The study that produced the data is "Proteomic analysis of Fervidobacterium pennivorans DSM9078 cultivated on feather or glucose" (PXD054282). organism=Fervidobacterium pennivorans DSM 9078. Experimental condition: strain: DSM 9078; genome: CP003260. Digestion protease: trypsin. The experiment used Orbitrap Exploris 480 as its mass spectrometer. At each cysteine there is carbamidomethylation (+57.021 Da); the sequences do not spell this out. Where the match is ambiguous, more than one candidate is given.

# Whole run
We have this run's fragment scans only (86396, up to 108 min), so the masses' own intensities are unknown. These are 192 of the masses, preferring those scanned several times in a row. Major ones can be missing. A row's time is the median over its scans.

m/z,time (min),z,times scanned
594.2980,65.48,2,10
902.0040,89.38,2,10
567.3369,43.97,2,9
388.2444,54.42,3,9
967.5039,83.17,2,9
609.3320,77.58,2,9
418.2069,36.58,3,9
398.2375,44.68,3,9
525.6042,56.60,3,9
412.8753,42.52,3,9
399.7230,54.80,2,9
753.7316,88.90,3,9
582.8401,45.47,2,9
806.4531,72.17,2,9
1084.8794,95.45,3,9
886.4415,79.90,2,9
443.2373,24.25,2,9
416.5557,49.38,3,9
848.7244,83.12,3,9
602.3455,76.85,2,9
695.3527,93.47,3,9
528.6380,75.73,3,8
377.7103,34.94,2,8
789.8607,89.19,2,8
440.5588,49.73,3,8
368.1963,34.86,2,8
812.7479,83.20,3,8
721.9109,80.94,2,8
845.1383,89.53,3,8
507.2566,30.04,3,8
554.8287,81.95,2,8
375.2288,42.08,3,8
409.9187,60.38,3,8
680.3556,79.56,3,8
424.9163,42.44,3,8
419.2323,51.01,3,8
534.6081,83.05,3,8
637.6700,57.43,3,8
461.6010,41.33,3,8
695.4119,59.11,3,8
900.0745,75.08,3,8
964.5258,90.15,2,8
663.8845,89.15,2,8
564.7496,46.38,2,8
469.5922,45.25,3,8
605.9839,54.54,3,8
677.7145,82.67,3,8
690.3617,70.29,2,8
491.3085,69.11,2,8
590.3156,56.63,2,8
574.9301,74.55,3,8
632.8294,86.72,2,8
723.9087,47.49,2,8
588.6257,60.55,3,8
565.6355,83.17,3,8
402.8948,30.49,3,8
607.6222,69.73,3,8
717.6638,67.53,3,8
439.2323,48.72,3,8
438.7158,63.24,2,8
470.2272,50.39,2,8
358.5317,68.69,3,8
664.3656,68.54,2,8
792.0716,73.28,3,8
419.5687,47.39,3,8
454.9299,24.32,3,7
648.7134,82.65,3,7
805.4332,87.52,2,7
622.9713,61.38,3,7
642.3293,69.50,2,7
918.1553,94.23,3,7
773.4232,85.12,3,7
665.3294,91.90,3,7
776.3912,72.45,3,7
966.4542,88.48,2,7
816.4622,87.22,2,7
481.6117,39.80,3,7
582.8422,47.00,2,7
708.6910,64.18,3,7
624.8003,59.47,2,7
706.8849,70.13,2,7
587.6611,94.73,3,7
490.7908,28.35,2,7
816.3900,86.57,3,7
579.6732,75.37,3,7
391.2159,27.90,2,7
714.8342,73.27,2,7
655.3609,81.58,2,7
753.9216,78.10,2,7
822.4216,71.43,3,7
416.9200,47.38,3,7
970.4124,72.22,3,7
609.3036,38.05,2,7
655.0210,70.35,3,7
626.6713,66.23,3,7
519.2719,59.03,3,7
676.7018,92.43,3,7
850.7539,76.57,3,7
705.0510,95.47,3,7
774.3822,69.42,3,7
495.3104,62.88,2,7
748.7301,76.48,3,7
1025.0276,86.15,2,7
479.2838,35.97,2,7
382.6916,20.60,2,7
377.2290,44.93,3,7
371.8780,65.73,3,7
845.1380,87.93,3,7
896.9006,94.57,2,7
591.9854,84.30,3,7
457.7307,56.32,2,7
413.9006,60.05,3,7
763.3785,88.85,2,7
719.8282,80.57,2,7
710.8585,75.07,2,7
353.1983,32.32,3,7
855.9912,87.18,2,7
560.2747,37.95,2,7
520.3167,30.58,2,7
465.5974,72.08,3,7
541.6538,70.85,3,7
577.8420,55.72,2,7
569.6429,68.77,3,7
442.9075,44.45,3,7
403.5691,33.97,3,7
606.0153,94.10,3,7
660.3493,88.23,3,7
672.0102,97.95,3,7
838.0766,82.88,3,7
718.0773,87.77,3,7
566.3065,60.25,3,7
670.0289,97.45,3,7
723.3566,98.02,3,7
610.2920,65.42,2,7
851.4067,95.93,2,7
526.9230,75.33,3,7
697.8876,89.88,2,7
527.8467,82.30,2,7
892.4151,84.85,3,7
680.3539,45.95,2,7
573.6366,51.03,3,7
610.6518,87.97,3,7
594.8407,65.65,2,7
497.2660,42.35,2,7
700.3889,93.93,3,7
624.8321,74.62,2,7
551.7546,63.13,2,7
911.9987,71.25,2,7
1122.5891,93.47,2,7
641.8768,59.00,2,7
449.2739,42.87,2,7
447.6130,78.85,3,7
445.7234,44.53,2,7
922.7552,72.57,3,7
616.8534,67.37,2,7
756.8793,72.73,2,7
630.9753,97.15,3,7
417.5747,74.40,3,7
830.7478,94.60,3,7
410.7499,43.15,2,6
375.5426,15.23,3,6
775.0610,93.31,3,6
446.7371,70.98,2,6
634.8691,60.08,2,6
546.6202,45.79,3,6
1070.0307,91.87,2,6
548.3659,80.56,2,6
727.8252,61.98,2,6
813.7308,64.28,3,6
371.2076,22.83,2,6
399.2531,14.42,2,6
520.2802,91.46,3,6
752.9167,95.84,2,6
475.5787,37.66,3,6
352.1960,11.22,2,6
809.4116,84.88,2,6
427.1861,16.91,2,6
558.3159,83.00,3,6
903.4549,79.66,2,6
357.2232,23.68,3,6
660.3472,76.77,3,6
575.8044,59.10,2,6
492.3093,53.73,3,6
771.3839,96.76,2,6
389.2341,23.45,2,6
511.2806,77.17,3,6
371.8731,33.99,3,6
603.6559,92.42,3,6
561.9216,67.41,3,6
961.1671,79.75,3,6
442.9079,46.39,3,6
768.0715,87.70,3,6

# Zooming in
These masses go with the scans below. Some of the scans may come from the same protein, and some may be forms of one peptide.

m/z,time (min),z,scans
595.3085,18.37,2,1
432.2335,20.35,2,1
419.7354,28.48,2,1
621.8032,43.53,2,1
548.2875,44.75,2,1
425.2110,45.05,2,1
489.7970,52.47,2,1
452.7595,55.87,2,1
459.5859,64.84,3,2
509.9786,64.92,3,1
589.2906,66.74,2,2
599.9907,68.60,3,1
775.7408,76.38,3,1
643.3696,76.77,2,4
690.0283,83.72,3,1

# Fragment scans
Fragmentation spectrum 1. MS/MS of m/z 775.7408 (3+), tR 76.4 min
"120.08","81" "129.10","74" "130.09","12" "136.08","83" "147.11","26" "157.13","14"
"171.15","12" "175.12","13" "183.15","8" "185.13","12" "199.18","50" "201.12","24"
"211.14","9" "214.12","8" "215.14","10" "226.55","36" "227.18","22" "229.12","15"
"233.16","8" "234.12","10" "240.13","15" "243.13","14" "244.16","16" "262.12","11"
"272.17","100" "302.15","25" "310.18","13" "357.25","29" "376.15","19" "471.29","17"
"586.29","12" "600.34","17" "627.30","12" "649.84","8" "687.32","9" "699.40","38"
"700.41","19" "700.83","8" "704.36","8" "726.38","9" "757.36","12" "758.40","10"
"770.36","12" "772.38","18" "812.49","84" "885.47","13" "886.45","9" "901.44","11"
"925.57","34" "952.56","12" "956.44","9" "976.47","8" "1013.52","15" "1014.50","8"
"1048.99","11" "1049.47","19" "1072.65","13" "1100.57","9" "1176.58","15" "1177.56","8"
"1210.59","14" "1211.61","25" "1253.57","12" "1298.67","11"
Assignments:
m/z 120.08: imm F
m/z 129.10: y1-H2O
m/z 130.09: y1-NH3
m/z 136.08: imm Y
m/z 147.11: y1
m/z 183.15: int PI-CO
m/z 199.18: int II-CO
m/z 201.12: int VE-CO
m/z 211.14: int PI
m/z 227.18: int II
m/z 229.12: int VE
m/z 234.12: int NF-CO
m/z 240.13: b2-H2O
m/z 262.12: int NF
m/z 357.25: y3
m/z 471.29: y4
m/z 600.34: y5
m/z 627.30: b11++
m/z 699.40: y6
m/z 700.83: b12++
m/z 757.36: b13++
m/z 772.38: b7
m/z 812.49: y7
m/z 901.44: b8-H2O
m/z 925.57: y8
m/z 976.47: b9
m/z 1072.65: y9
m/z 1253.57: b11
Putative peptide: EKKEEGAFGYNFIIVENPIK
Chance of being right: 99%
Alternatives: none in contention

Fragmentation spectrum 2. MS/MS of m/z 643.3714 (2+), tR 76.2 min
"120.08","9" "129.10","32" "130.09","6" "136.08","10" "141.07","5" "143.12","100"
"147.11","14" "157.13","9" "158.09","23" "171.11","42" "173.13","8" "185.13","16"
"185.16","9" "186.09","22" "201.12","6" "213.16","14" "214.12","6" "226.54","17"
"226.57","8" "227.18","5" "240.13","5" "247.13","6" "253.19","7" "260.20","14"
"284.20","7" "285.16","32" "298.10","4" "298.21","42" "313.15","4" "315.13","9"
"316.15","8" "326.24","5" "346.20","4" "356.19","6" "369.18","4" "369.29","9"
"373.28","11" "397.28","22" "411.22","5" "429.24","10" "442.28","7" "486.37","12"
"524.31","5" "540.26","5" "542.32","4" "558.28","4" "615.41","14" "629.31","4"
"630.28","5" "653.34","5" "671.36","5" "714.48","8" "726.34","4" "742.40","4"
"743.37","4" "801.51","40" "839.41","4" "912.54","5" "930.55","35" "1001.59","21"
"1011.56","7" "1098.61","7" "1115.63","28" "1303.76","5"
Assignments:
m/z 129.10: y1-H2O
m/z 130.09: y1-NH3
m/z 143.12: a2
m/z 147.11: y1
m/z 158.09: int NA-CO
m/z 171.11: b2
m/z 186.09: int NA
m/z 214.12: int VN
m/z 227.18: int LL
m/z 260.20: y2
m/z 285.16: b3
m/z 315.13: int NAE
m/z 316.15: int ESV
m/z 356.19: b4
m/z 373.28: y3
m/z 429.24: int SVEL
m/z 486.37: y4
m/z 615.41: y5
m/z 714.48: y6
m/z 801.51: y7
m/z 912.54: y8-H2O
m/z 930.55: y8
m/z 1001.59: y9
m/z 1098.61: y10-NH3
m/z 1115.63: y10
Putative peptide: AVNAESVELLLK
Chance of being right: 99%
Alternatives: none in contention

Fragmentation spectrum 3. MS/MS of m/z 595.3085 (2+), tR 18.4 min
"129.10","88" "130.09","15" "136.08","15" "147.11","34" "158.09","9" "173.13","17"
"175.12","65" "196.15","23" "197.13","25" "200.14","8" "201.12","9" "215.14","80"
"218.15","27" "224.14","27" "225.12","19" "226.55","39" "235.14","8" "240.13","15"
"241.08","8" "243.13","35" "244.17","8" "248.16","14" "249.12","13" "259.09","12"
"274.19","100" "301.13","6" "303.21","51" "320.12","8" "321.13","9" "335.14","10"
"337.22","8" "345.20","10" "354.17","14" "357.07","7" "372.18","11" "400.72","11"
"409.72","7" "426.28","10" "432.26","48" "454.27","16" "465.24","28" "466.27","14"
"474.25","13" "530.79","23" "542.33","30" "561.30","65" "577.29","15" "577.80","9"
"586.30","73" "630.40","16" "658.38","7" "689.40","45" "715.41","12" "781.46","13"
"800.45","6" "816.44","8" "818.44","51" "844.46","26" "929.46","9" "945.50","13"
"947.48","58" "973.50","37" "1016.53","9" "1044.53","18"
Assignments:
m/z 158.09: y1-NH3
m/z 173.13: int SI-CO
m/z 175.12: y1
m/z 201.12: int SI
m/z 215.14: a2
m/z 225.12: b2-H2O
m/z 241.08: int EE-H2O
m/z 243.13: b2
m/z 259.09: int EE
m/z 345.20: y6++
m/z 354.17: b3-H2O
m/z 372.18: b3
m/z 400.72: y7-H2O++
m/z 409.72: y7++
m/z 432.26: y4
m/z 465.24: y8-H2O++
m/z 474.25: y8++
m/z 530.79: y9++
m/z 561.30: y5
m/z 586.30: parent-H2O++
m/z 689.40: y6
m/z 818.44: y7
m/z 929.46: y8-H2O
m/z 947.48: y8
Putative peptide: ELEEKEGSIR
Chance of being right: 99%
Alternatives: none in contention

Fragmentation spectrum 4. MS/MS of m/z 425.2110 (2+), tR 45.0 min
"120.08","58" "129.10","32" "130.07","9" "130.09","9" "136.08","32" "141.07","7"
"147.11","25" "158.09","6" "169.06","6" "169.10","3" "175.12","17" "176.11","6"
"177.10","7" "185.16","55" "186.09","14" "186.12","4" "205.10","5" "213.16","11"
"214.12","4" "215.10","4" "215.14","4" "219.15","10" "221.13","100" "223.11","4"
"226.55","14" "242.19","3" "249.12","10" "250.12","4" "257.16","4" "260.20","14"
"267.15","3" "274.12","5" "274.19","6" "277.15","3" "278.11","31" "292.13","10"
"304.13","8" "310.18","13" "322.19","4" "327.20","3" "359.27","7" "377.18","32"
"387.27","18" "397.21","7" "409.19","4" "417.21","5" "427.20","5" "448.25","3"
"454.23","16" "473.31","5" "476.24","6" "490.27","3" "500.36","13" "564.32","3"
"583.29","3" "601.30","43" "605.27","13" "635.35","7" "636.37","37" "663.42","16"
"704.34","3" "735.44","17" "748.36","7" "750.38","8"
Assignments:
m/z 120.08: imm F
m/z 129.10: y1-H2O
m/z 130.09: y1-NH3
m/z 136.08: imm Y
m/z 147.11: y1
m/z 221.13: a2
m/z 249.12: b2
m/z 274.12: int FGS-H2O
m/z 292.13: int FGS
m/z 310.18: y2
m/z 397.21: y3
m/z 454.23: y4
m/z 583.29: y5-H2O
m/z 601.30: y5
m/z 748.36: y6
Putative peptide: TFFGSYK
Chance of being right: 99%
Alternatives: none in contention

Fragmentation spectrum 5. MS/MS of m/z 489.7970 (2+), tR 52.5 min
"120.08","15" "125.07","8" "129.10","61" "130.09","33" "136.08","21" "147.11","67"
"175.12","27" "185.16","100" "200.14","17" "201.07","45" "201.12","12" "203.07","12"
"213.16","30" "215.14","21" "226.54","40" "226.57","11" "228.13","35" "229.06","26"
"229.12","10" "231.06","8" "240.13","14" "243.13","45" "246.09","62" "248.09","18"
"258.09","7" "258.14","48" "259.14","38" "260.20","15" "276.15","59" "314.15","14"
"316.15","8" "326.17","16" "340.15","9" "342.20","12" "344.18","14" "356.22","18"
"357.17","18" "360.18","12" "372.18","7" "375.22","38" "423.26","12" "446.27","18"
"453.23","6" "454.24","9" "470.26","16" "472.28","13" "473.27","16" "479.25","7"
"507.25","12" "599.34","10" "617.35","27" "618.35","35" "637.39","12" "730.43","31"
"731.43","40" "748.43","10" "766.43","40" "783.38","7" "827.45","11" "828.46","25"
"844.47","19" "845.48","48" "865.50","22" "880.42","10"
Assignments:
m/z 129.10: y1-H2O
m/z 130.09: y1-NH3
m/z 136.08: imm Y
m/z 147.11: y1
m/z 185.16: a2
m/z 213.16: b2
m/z 260.20: y2
m/z 326.17: int ETL-H2O
m/z 342.20: b3
m/z 344.18: int ETL
m/z 423.26: y3
m/z 507.25: int ETLY
m/z 637.39: y5
m/z 748.43: y6-H2O
m/z 766.43: y6
m/z 865.50: y7
Putative peptide: IVETLYIK
Chance of being right: 99%
Alternatives: none in contention

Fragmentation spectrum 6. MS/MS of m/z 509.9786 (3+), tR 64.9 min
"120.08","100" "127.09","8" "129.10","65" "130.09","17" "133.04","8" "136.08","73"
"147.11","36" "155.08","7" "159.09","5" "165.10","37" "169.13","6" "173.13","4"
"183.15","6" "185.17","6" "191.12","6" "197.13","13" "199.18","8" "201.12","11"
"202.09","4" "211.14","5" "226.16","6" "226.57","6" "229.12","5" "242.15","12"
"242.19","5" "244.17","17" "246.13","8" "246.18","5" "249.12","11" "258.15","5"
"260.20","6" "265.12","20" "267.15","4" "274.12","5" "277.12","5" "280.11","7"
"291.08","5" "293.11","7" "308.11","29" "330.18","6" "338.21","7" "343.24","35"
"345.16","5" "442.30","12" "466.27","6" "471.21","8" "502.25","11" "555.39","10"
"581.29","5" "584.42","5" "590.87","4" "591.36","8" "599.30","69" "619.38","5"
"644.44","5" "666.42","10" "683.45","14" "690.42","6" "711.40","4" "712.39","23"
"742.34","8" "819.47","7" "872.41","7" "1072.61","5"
Assignments:
m/z 129.10: y1-H2O
m/z 130.09: y1-NH3
m/z 147.11: y1
m/z 169.13: b3-H2O++
m/z 199.18: a2
m/z 242.19: y2-H2O
m/z 260.20: y2
m/z 591.36: y5
m/z 690.42: y6
m/z 819.47: y7
m/z 1072.61: y10
Putative peptide: ILKTPGVEVTMVLK
Chance of being right: 90%
Alternatives: none in contention

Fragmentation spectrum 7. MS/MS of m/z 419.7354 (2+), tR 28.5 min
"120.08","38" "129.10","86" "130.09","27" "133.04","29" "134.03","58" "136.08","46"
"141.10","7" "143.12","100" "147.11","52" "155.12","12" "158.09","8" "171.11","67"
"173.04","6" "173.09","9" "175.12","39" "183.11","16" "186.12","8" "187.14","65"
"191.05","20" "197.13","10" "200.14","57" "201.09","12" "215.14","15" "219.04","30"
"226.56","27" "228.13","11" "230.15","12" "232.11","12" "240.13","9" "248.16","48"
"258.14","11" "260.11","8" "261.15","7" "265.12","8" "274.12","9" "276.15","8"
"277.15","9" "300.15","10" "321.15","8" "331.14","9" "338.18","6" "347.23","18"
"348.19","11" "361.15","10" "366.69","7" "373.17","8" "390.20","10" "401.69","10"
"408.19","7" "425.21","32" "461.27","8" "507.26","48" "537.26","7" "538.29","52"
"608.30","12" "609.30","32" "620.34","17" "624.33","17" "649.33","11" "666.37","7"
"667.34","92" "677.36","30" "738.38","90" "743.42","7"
Assignments:
m/z 129.10: y1-H2O
m/z 130.09: y1-NH3
m/z 136.08: imm Y
m/z 147.11: y1
m/z 187.14: a2
m/z 197.13: b2-H2O
m/z 215.14: b2
m/z 261.15: y2
m/z 348.19: y3
m/z 461.27: y4
m/z 624.33: y5
Putative peptide: TLYLSNK
Chance of being right: 85%
Alternatives: another sequence or form, 15%

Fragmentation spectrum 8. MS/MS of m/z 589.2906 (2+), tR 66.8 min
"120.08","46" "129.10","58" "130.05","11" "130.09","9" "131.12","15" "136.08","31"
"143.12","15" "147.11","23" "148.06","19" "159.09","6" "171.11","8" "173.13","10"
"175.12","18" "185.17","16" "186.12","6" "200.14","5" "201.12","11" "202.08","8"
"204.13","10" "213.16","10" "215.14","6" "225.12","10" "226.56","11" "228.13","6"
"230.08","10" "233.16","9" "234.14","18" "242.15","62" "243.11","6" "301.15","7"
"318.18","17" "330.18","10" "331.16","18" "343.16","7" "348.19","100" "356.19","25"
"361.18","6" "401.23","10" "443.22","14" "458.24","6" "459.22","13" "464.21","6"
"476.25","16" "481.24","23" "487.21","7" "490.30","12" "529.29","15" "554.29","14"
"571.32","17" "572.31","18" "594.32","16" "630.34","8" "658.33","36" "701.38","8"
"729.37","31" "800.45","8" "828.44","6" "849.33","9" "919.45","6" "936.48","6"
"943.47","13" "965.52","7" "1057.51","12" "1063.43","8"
Assignments: -
Putative peptide: unassigned
A peptide near this m/z would explain some peaks: RMLQEAVDNLIYNGK/3 at m/z 588.64, with y1 147.11, y2 204.13, y3 318.18, b3 401.23, y4 481.24, b4 529.29, y5 594.32, b5 658.33, b6 729.37, b7 828.44, y8 936.48, b8 943.47, b9 1057.51

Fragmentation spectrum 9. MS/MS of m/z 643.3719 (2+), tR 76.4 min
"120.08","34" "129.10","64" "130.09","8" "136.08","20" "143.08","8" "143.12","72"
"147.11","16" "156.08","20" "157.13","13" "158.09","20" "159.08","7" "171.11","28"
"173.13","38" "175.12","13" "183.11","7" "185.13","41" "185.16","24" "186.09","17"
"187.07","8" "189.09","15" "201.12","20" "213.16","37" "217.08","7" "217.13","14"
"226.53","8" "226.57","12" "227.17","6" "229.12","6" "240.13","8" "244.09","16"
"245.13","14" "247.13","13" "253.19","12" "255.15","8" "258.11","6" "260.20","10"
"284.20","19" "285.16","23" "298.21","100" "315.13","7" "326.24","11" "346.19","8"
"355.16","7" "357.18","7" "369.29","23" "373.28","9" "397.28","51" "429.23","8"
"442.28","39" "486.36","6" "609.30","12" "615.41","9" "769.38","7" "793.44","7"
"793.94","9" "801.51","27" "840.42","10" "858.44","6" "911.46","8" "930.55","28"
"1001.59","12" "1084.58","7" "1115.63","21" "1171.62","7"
Same precursor as scan 2 and at about the same time. The peaks in common include scan 2's y2, y3, y4, y5, y7, y8, y9 and y10.
Assignments:
m/z 129.10: y1-H2O
m/z 130.09: y1-NH3
m/z 143.12: a2
m/z 147.11: y1
m/z 171.11: b2
m/z 260.20: y2
m/z 285.16: b3
m/z 315.13: int NAE
m/z 373.28: y3
m/z 429.23: int SVEL
m/z 486.36: y4
m/z 615.41: y5
m/z 801.51: y7
m/z 930.55: y8
m/z 1001.59: y9
m/z 1115.63: y10
Putative peptide: AVNAESVELLLK
Chance of being right: 99%
Alternatives: none in contention

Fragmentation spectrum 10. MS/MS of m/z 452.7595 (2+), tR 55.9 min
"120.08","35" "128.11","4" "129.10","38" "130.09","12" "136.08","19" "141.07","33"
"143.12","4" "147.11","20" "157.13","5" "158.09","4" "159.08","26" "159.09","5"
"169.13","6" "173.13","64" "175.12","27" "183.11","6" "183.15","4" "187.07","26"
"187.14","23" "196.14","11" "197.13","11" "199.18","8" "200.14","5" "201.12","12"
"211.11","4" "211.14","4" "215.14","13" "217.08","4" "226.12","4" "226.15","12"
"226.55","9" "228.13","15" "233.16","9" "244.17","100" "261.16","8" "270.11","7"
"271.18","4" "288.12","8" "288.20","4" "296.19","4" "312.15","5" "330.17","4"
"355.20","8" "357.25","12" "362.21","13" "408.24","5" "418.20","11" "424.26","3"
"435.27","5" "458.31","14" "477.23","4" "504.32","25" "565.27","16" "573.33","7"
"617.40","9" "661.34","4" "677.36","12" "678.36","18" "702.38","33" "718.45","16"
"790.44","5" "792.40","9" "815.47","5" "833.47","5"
Assignments:
m/z 120.08: imm F
m/z 129.10: y1-H2O
m/z 130.09: y1-NH3
m/z 147.11: y1
m/z 159.08: a2
m/z 187.07: b2
m/z 226.15: y2-H2O
m/z 244.17: y2
m/z 270.11: b3-H2O
m/z 288.12: b3
m/z 312.15: int DTI-H2O
m/z 330.17: int DTI
m/z 357.25: y3
m/z 362.21: int TIF
m/z 408.24: y7-H2O++
m/z 477.23: int DTIF
m/z 504.32: y4
m/z 617.40: y5
m/z 718.45: y6
m/z 815.47: y7-H2O
m/z 833.47: y7
Putative peptide: ADTIFLPK
Chance of being right: 99%
Alternatives: none in contention

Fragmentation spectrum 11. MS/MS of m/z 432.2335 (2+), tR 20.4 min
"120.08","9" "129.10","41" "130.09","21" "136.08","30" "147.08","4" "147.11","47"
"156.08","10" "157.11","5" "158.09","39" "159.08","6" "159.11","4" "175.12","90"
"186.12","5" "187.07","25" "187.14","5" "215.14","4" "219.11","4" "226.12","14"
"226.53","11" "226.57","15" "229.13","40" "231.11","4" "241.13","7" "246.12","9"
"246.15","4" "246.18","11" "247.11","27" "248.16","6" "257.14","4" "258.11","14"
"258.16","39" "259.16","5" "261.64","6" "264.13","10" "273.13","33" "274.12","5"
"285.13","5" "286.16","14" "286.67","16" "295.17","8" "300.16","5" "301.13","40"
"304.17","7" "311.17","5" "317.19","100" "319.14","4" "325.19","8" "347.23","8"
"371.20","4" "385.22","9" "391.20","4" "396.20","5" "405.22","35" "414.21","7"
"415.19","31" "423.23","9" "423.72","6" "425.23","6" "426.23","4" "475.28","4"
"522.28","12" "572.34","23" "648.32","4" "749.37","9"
Assignments:
m/z 129.10: y1-H2O
m/z 130.09: y1-NH3
m/z 136.08: imm Y
m/z 147.11: y1
m/z 248.16: y2
m/z 264.13: a2
m/z 274.12: b2-H2O
m/z 286.67: y5++
m/z 347.23: y3
m/z 423.23: parent-H2O++
m/z 423.72: parent-NH3++
m/z 475.28: y4
m/z 572.34: y5
Putative peptide: QYPQVTK
Chance of being right: 85%
Alternatives: another sequence or form, 15%

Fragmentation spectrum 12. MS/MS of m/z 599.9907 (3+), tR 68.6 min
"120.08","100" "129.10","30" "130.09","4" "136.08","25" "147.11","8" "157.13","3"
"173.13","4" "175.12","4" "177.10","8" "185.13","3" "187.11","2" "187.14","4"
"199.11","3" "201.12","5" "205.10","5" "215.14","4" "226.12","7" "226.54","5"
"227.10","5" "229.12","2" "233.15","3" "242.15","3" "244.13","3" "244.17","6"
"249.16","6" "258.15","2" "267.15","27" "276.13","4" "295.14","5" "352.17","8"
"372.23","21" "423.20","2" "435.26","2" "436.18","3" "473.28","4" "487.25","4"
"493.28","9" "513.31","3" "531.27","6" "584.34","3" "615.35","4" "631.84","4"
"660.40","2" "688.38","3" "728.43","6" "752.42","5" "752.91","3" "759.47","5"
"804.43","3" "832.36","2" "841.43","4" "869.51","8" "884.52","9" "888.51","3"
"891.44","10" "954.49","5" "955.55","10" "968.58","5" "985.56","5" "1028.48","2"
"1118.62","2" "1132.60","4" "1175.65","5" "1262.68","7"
Assignments:
m/z 120.08: imm F
m/z 129.10: y1-H2O
m/z 130.09: y1-NH3
m/z 136.08: imm Y
m/z 147.11: y1
m/z 157.13: int AI-CO
m/z 173.13: int IS-CO
m/z 177.10: int FG-CO
m/z 185.13: int AI
m/z 201.12: int IS
m/z 205.10: int FG
m/z 226.12: int PQ
m/z 242.15: int GAI
m/z 244.13: y4++
m/z 258.15: y2-NH3
m/z 267.15: a2
m/z 276.13: int FGA
m/z 295.14: b2
m/z 352.17: b3
m/z 372.23: y3
m/z 423.20: b4
m/z 487.25: y4
m/z 615.35: y5
m/z 631.84: y12++
m/z 688.38: y13++
m/z 728.43: y6
m/z 884.52: y8
m/z 955.55: y9
m/z 1118.62: y10
m/z 1175.65: y11
m/z 1262.68: y12
Putative peptide: FFGAISGYAGVIKDPQK
Chance of being right: 99%
Alternatives: none in contention

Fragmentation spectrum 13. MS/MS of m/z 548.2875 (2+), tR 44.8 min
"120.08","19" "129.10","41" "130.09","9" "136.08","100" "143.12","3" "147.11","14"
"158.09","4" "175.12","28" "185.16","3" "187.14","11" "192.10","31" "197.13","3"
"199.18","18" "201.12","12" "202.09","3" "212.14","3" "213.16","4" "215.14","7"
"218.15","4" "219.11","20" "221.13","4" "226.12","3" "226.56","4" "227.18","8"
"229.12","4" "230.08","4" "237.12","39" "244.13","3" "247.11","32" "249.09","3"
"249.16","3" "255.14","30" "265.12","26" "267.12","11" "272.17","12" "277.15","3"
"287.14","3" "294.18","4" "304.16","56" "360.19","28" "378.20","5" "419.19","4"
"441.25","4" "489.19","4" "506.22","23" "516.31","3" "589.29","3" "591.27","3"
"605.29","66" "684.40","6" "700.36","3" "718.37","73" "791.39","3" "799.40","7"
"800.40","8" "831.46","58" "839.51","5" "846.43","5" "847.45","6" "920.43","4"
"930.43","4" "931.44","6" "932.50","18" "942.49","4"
Assignments:
m/z 136.08: imm Y
m/z 158.09: y1-NH3
m/z 175.12: y1
m/z 185.16: int IV-CO
m/z 187.14: int TI-CO
m/z 197.13: int TI-H2O
m/z 199.18: int II-CO
m/z 213.16: int IV
m/z 215.14: int TI
m/z 227.18: int II
m/z 237.12: a2
m/z 247.11: b2-H2O
m/z 265.12: b2
m/z 287.14: y2-NH3
m/z 304.16: y2
m/z 360.19: b3-H2O
m/z 378.20: b3
m/z 419.19: y3
m/z 489.19: y4-NH3
m/z 506.22: y4
m/z 605.29: y5
m/z 700.36: y6-H2O
m/z 718.37: y6
m/z 831.46: y7
m/z 932.50: y8
Putative peptide: YTIIVSDER
Chance of being right: 99%
Alternatives: none in contention

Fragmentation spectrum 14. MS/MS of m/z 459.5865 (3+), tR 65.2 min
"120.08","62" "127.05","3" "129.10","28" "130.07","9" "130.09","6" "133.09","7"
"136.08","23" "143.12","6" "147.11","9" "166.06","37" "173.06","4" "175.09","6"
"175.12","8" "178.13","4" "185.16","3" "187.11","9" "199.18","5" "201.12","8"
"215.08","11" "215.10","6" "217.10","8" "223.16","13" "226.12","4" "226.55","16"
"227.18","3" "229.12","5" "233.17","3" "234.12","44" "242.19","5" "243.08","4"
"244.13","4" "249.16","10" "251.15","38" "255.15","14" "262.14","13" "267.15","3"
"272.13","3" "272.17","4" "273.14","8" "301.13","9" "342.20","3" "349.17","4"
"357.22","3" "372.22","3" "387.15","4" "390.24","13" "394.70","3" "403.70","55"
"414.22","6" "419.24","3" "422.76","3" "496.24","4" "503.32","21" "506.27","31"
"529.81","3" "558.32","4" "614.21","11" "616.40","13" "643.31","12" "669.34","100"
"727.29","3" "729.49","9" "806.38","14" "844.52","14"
Assignments:
m/z 120.08: imm F
m/z 129.10: y1-H2O
m/z 130.09: y1-NH3
m/z 147.11: y1
m/z 187.11: y3-NH3++
m/z 234.12: a2
m/z 244.13: y2-H2O
m/z 262.14: y2
m/z 272.13: int GDV
m/z 301.13: b3-H2O
m/z 342.20: int DLI
m/z 357.22: int IKD
m/z 372.22: y3-H2O
m/z 387.15: int GDVD
m/z 390.24: y3
m/z 422.76: y7++
m/z 503.32: y4
m/z 529.81: y9++
m/z 558.32: y10++
m/z 616.40: y5
m/z 729.49: y6
m/z 844.52: y7
Putative peptide: NFGDVDLIIKDK
Chance of being right: 99%
Alternatives: none in contention

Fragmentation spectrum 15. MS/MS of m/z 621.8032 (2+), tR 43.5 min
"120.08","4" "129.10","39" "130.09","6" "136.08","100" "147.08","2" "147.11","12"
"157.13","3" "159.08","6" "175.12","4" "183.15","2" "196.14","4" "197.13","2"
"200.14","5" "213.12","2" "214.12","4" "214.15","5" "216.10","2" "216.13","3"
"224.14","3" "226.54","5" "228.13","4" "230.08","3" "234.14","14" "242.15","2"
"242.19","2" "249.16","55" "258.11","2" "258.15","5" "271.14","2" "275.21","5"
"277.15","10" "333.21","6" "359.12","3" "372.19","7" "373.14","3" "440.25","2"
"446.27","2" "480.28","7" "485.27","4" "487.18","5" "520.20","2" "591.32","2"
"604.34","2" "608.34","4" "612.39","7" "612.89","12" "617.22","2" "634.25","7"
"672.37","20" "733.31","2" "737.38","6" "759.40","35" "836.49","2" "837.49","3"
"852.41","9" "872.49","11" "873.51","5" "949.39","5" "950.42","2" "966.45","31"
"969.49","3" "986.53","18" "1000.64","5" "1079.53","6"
Assignments:
m/z 120.08: imm F
m/z 129.10: y1-H2O
m/z 130.09: y1-NH3
m/z 136.08: imm Y
m/z 147.11: y1
m/z 200.14: int LN-CO
m/z 216.13: y2-H2O
m/z 228.13: int LN
m/z 230.08: int ND
m/z 234.14: y2
m/z 249.16: a2
m/z 258.11: int EQ
m/z 277.15: b2
m/z 333.21: y3
m/z 359.12: int NDE
m/z 373.14: int DEQ
m/z 480.28: y4
m/z 487.18: int NDEQ
m/z 520.20: int DEQF
m/z 591.32: y5-NH3
m/z 608.34: y5
m/z 737.38: y6
m/z 852.41: y7
m/z 966.45: y8
m/z 1079.53: y9
Putative peptide: YLNDEQFVSK
Chance of being right: 99%
Alternatives: none in contention
Likely co-fragmented peptide: TGVNISPETVAR/2 at m/z 622.34, with b2 159.08, y1 175.12, b3 258.15, b4 372.19, y4 446.27, y6 672.37, y7 759.40, y9 986.53

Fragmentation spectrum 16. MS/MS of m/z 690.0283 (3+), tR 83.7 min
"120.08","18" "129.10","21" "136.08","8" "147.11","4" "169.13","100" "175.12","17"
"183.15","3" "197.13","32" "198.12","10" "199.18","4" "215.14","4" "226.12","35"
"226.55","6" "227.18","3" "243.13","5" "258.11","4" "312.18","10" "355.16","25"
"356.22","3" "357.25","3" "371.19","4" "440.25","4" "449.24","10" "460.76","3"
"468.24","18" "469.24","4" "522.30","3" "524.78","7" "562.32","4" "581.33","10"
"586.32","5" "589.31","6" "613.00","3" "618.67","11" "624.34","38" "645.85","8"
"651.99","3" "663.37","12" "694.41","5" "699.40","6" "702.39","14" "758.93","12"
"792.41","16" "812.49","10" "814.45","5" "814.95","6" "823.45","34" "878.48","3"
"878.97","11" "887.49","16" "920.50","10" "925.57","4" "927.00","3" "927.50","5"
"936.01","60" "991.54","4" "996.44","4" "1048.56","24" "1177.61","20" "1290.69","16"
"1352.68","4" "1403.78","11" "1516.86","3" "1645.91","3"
Relative to scan 1, the neutral mass is about 257.14 Da lighter. Recurring here: scan 1's y1, y3, y6, y7 and y8. Moved by the same mass: scan 1's b11 to 996.44 (b9 here).
Assignments:
m/z 120.08: imm F
m/z 129.10: y1-H2O
m/z 136.08: imm Y
m/z 147.11: y1
m/z 357.25: y3
m/z 699.40: y6
m/z 812.49: y7
m/z 925.57: y8
m/z 996.44: b9
Putative peptide: KEEGAFGYNFIIVENPIK
Chance of being right: 90%
Alternatives: none in contention

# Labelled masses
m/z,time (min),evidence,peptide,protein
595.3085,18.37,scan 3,ELEEKEGSIR,"ABC-type transport system, involved in lipoprotein release, permease component (H9U9R8)"
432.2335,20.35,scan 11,QYPQVTK,"ABC-type transport system, involved in lipoprotein release, permease component (H9U9R8)"
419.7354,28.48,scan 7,TLYLSNK,"ABC-type transport system, involved in lipoprotein release, permease component (H9U9R8)"
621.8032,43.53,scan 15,YLNDEQFVSK,"ABC-type transport system, involved in lipoprotein release, permease component (H9U9R8)"
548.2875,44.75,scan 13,YTIIVSDER,"ABC-type transport system, involved in lipoprotein release, permease component (H9U9R8)"
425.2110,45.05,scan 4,TFFGSYK,"ABC-type transport system, involved in lipoprotein release, permease component (H9U9R8)"
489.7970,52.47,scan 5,IVETLYIK,"ABC-type transport system, involved in lipoprotein release, permease component (H9U9R8)"
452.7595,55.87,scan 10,ADTIFLPK,"ABC-type transport system, involved in lipoprotein release, permease component (H9U9R8)"
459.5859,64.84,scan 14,NFGDVDLIIKDK,"ABC-type transport system, involved in lipoprotein release, permease component (H9U9R8)"
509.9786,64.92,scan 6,ILKTPGVEVTMVLK,"ABC-type transport system, involved in lipoprotein release, permease component (H9U9R8)"
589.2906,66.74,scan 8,unknown,-
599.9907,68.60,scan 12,FFGAISGYAGVIKDPQK,"ABC-type transport system, involved in lipoprotein release, permease component (H9U9R8)"
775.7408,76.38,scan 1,EKKEEGAFGYNFIIVENPIK,"ABC-type transport system, involved in lipoprotein release, permease component (H9U9R8)"
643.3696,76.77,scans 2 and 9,AVNAESVELLLK,"ABC-type transport system, involved in lipoprotein release, permease component (H9U9R8)"
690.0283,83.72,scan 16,KEEGAFGYNFIIVENPIK,"ABC-type transport system, involved in lipoprotein release, permease component (H9U9R8)"

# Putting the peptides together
- Scans 1, 2, 3, 4, 5, 6, 7, 9, 10, 11, 12, 13, 14, 15 and 16: 14 peptides of ABC-type transport system, involved in lipoprotein release, permease component (Ferpe_0099, H9U9R8). These scans cover residues 59-97, 227-236, 548-584, 605-613, 641-661, 671-678 and 701-717 of its 881 residues.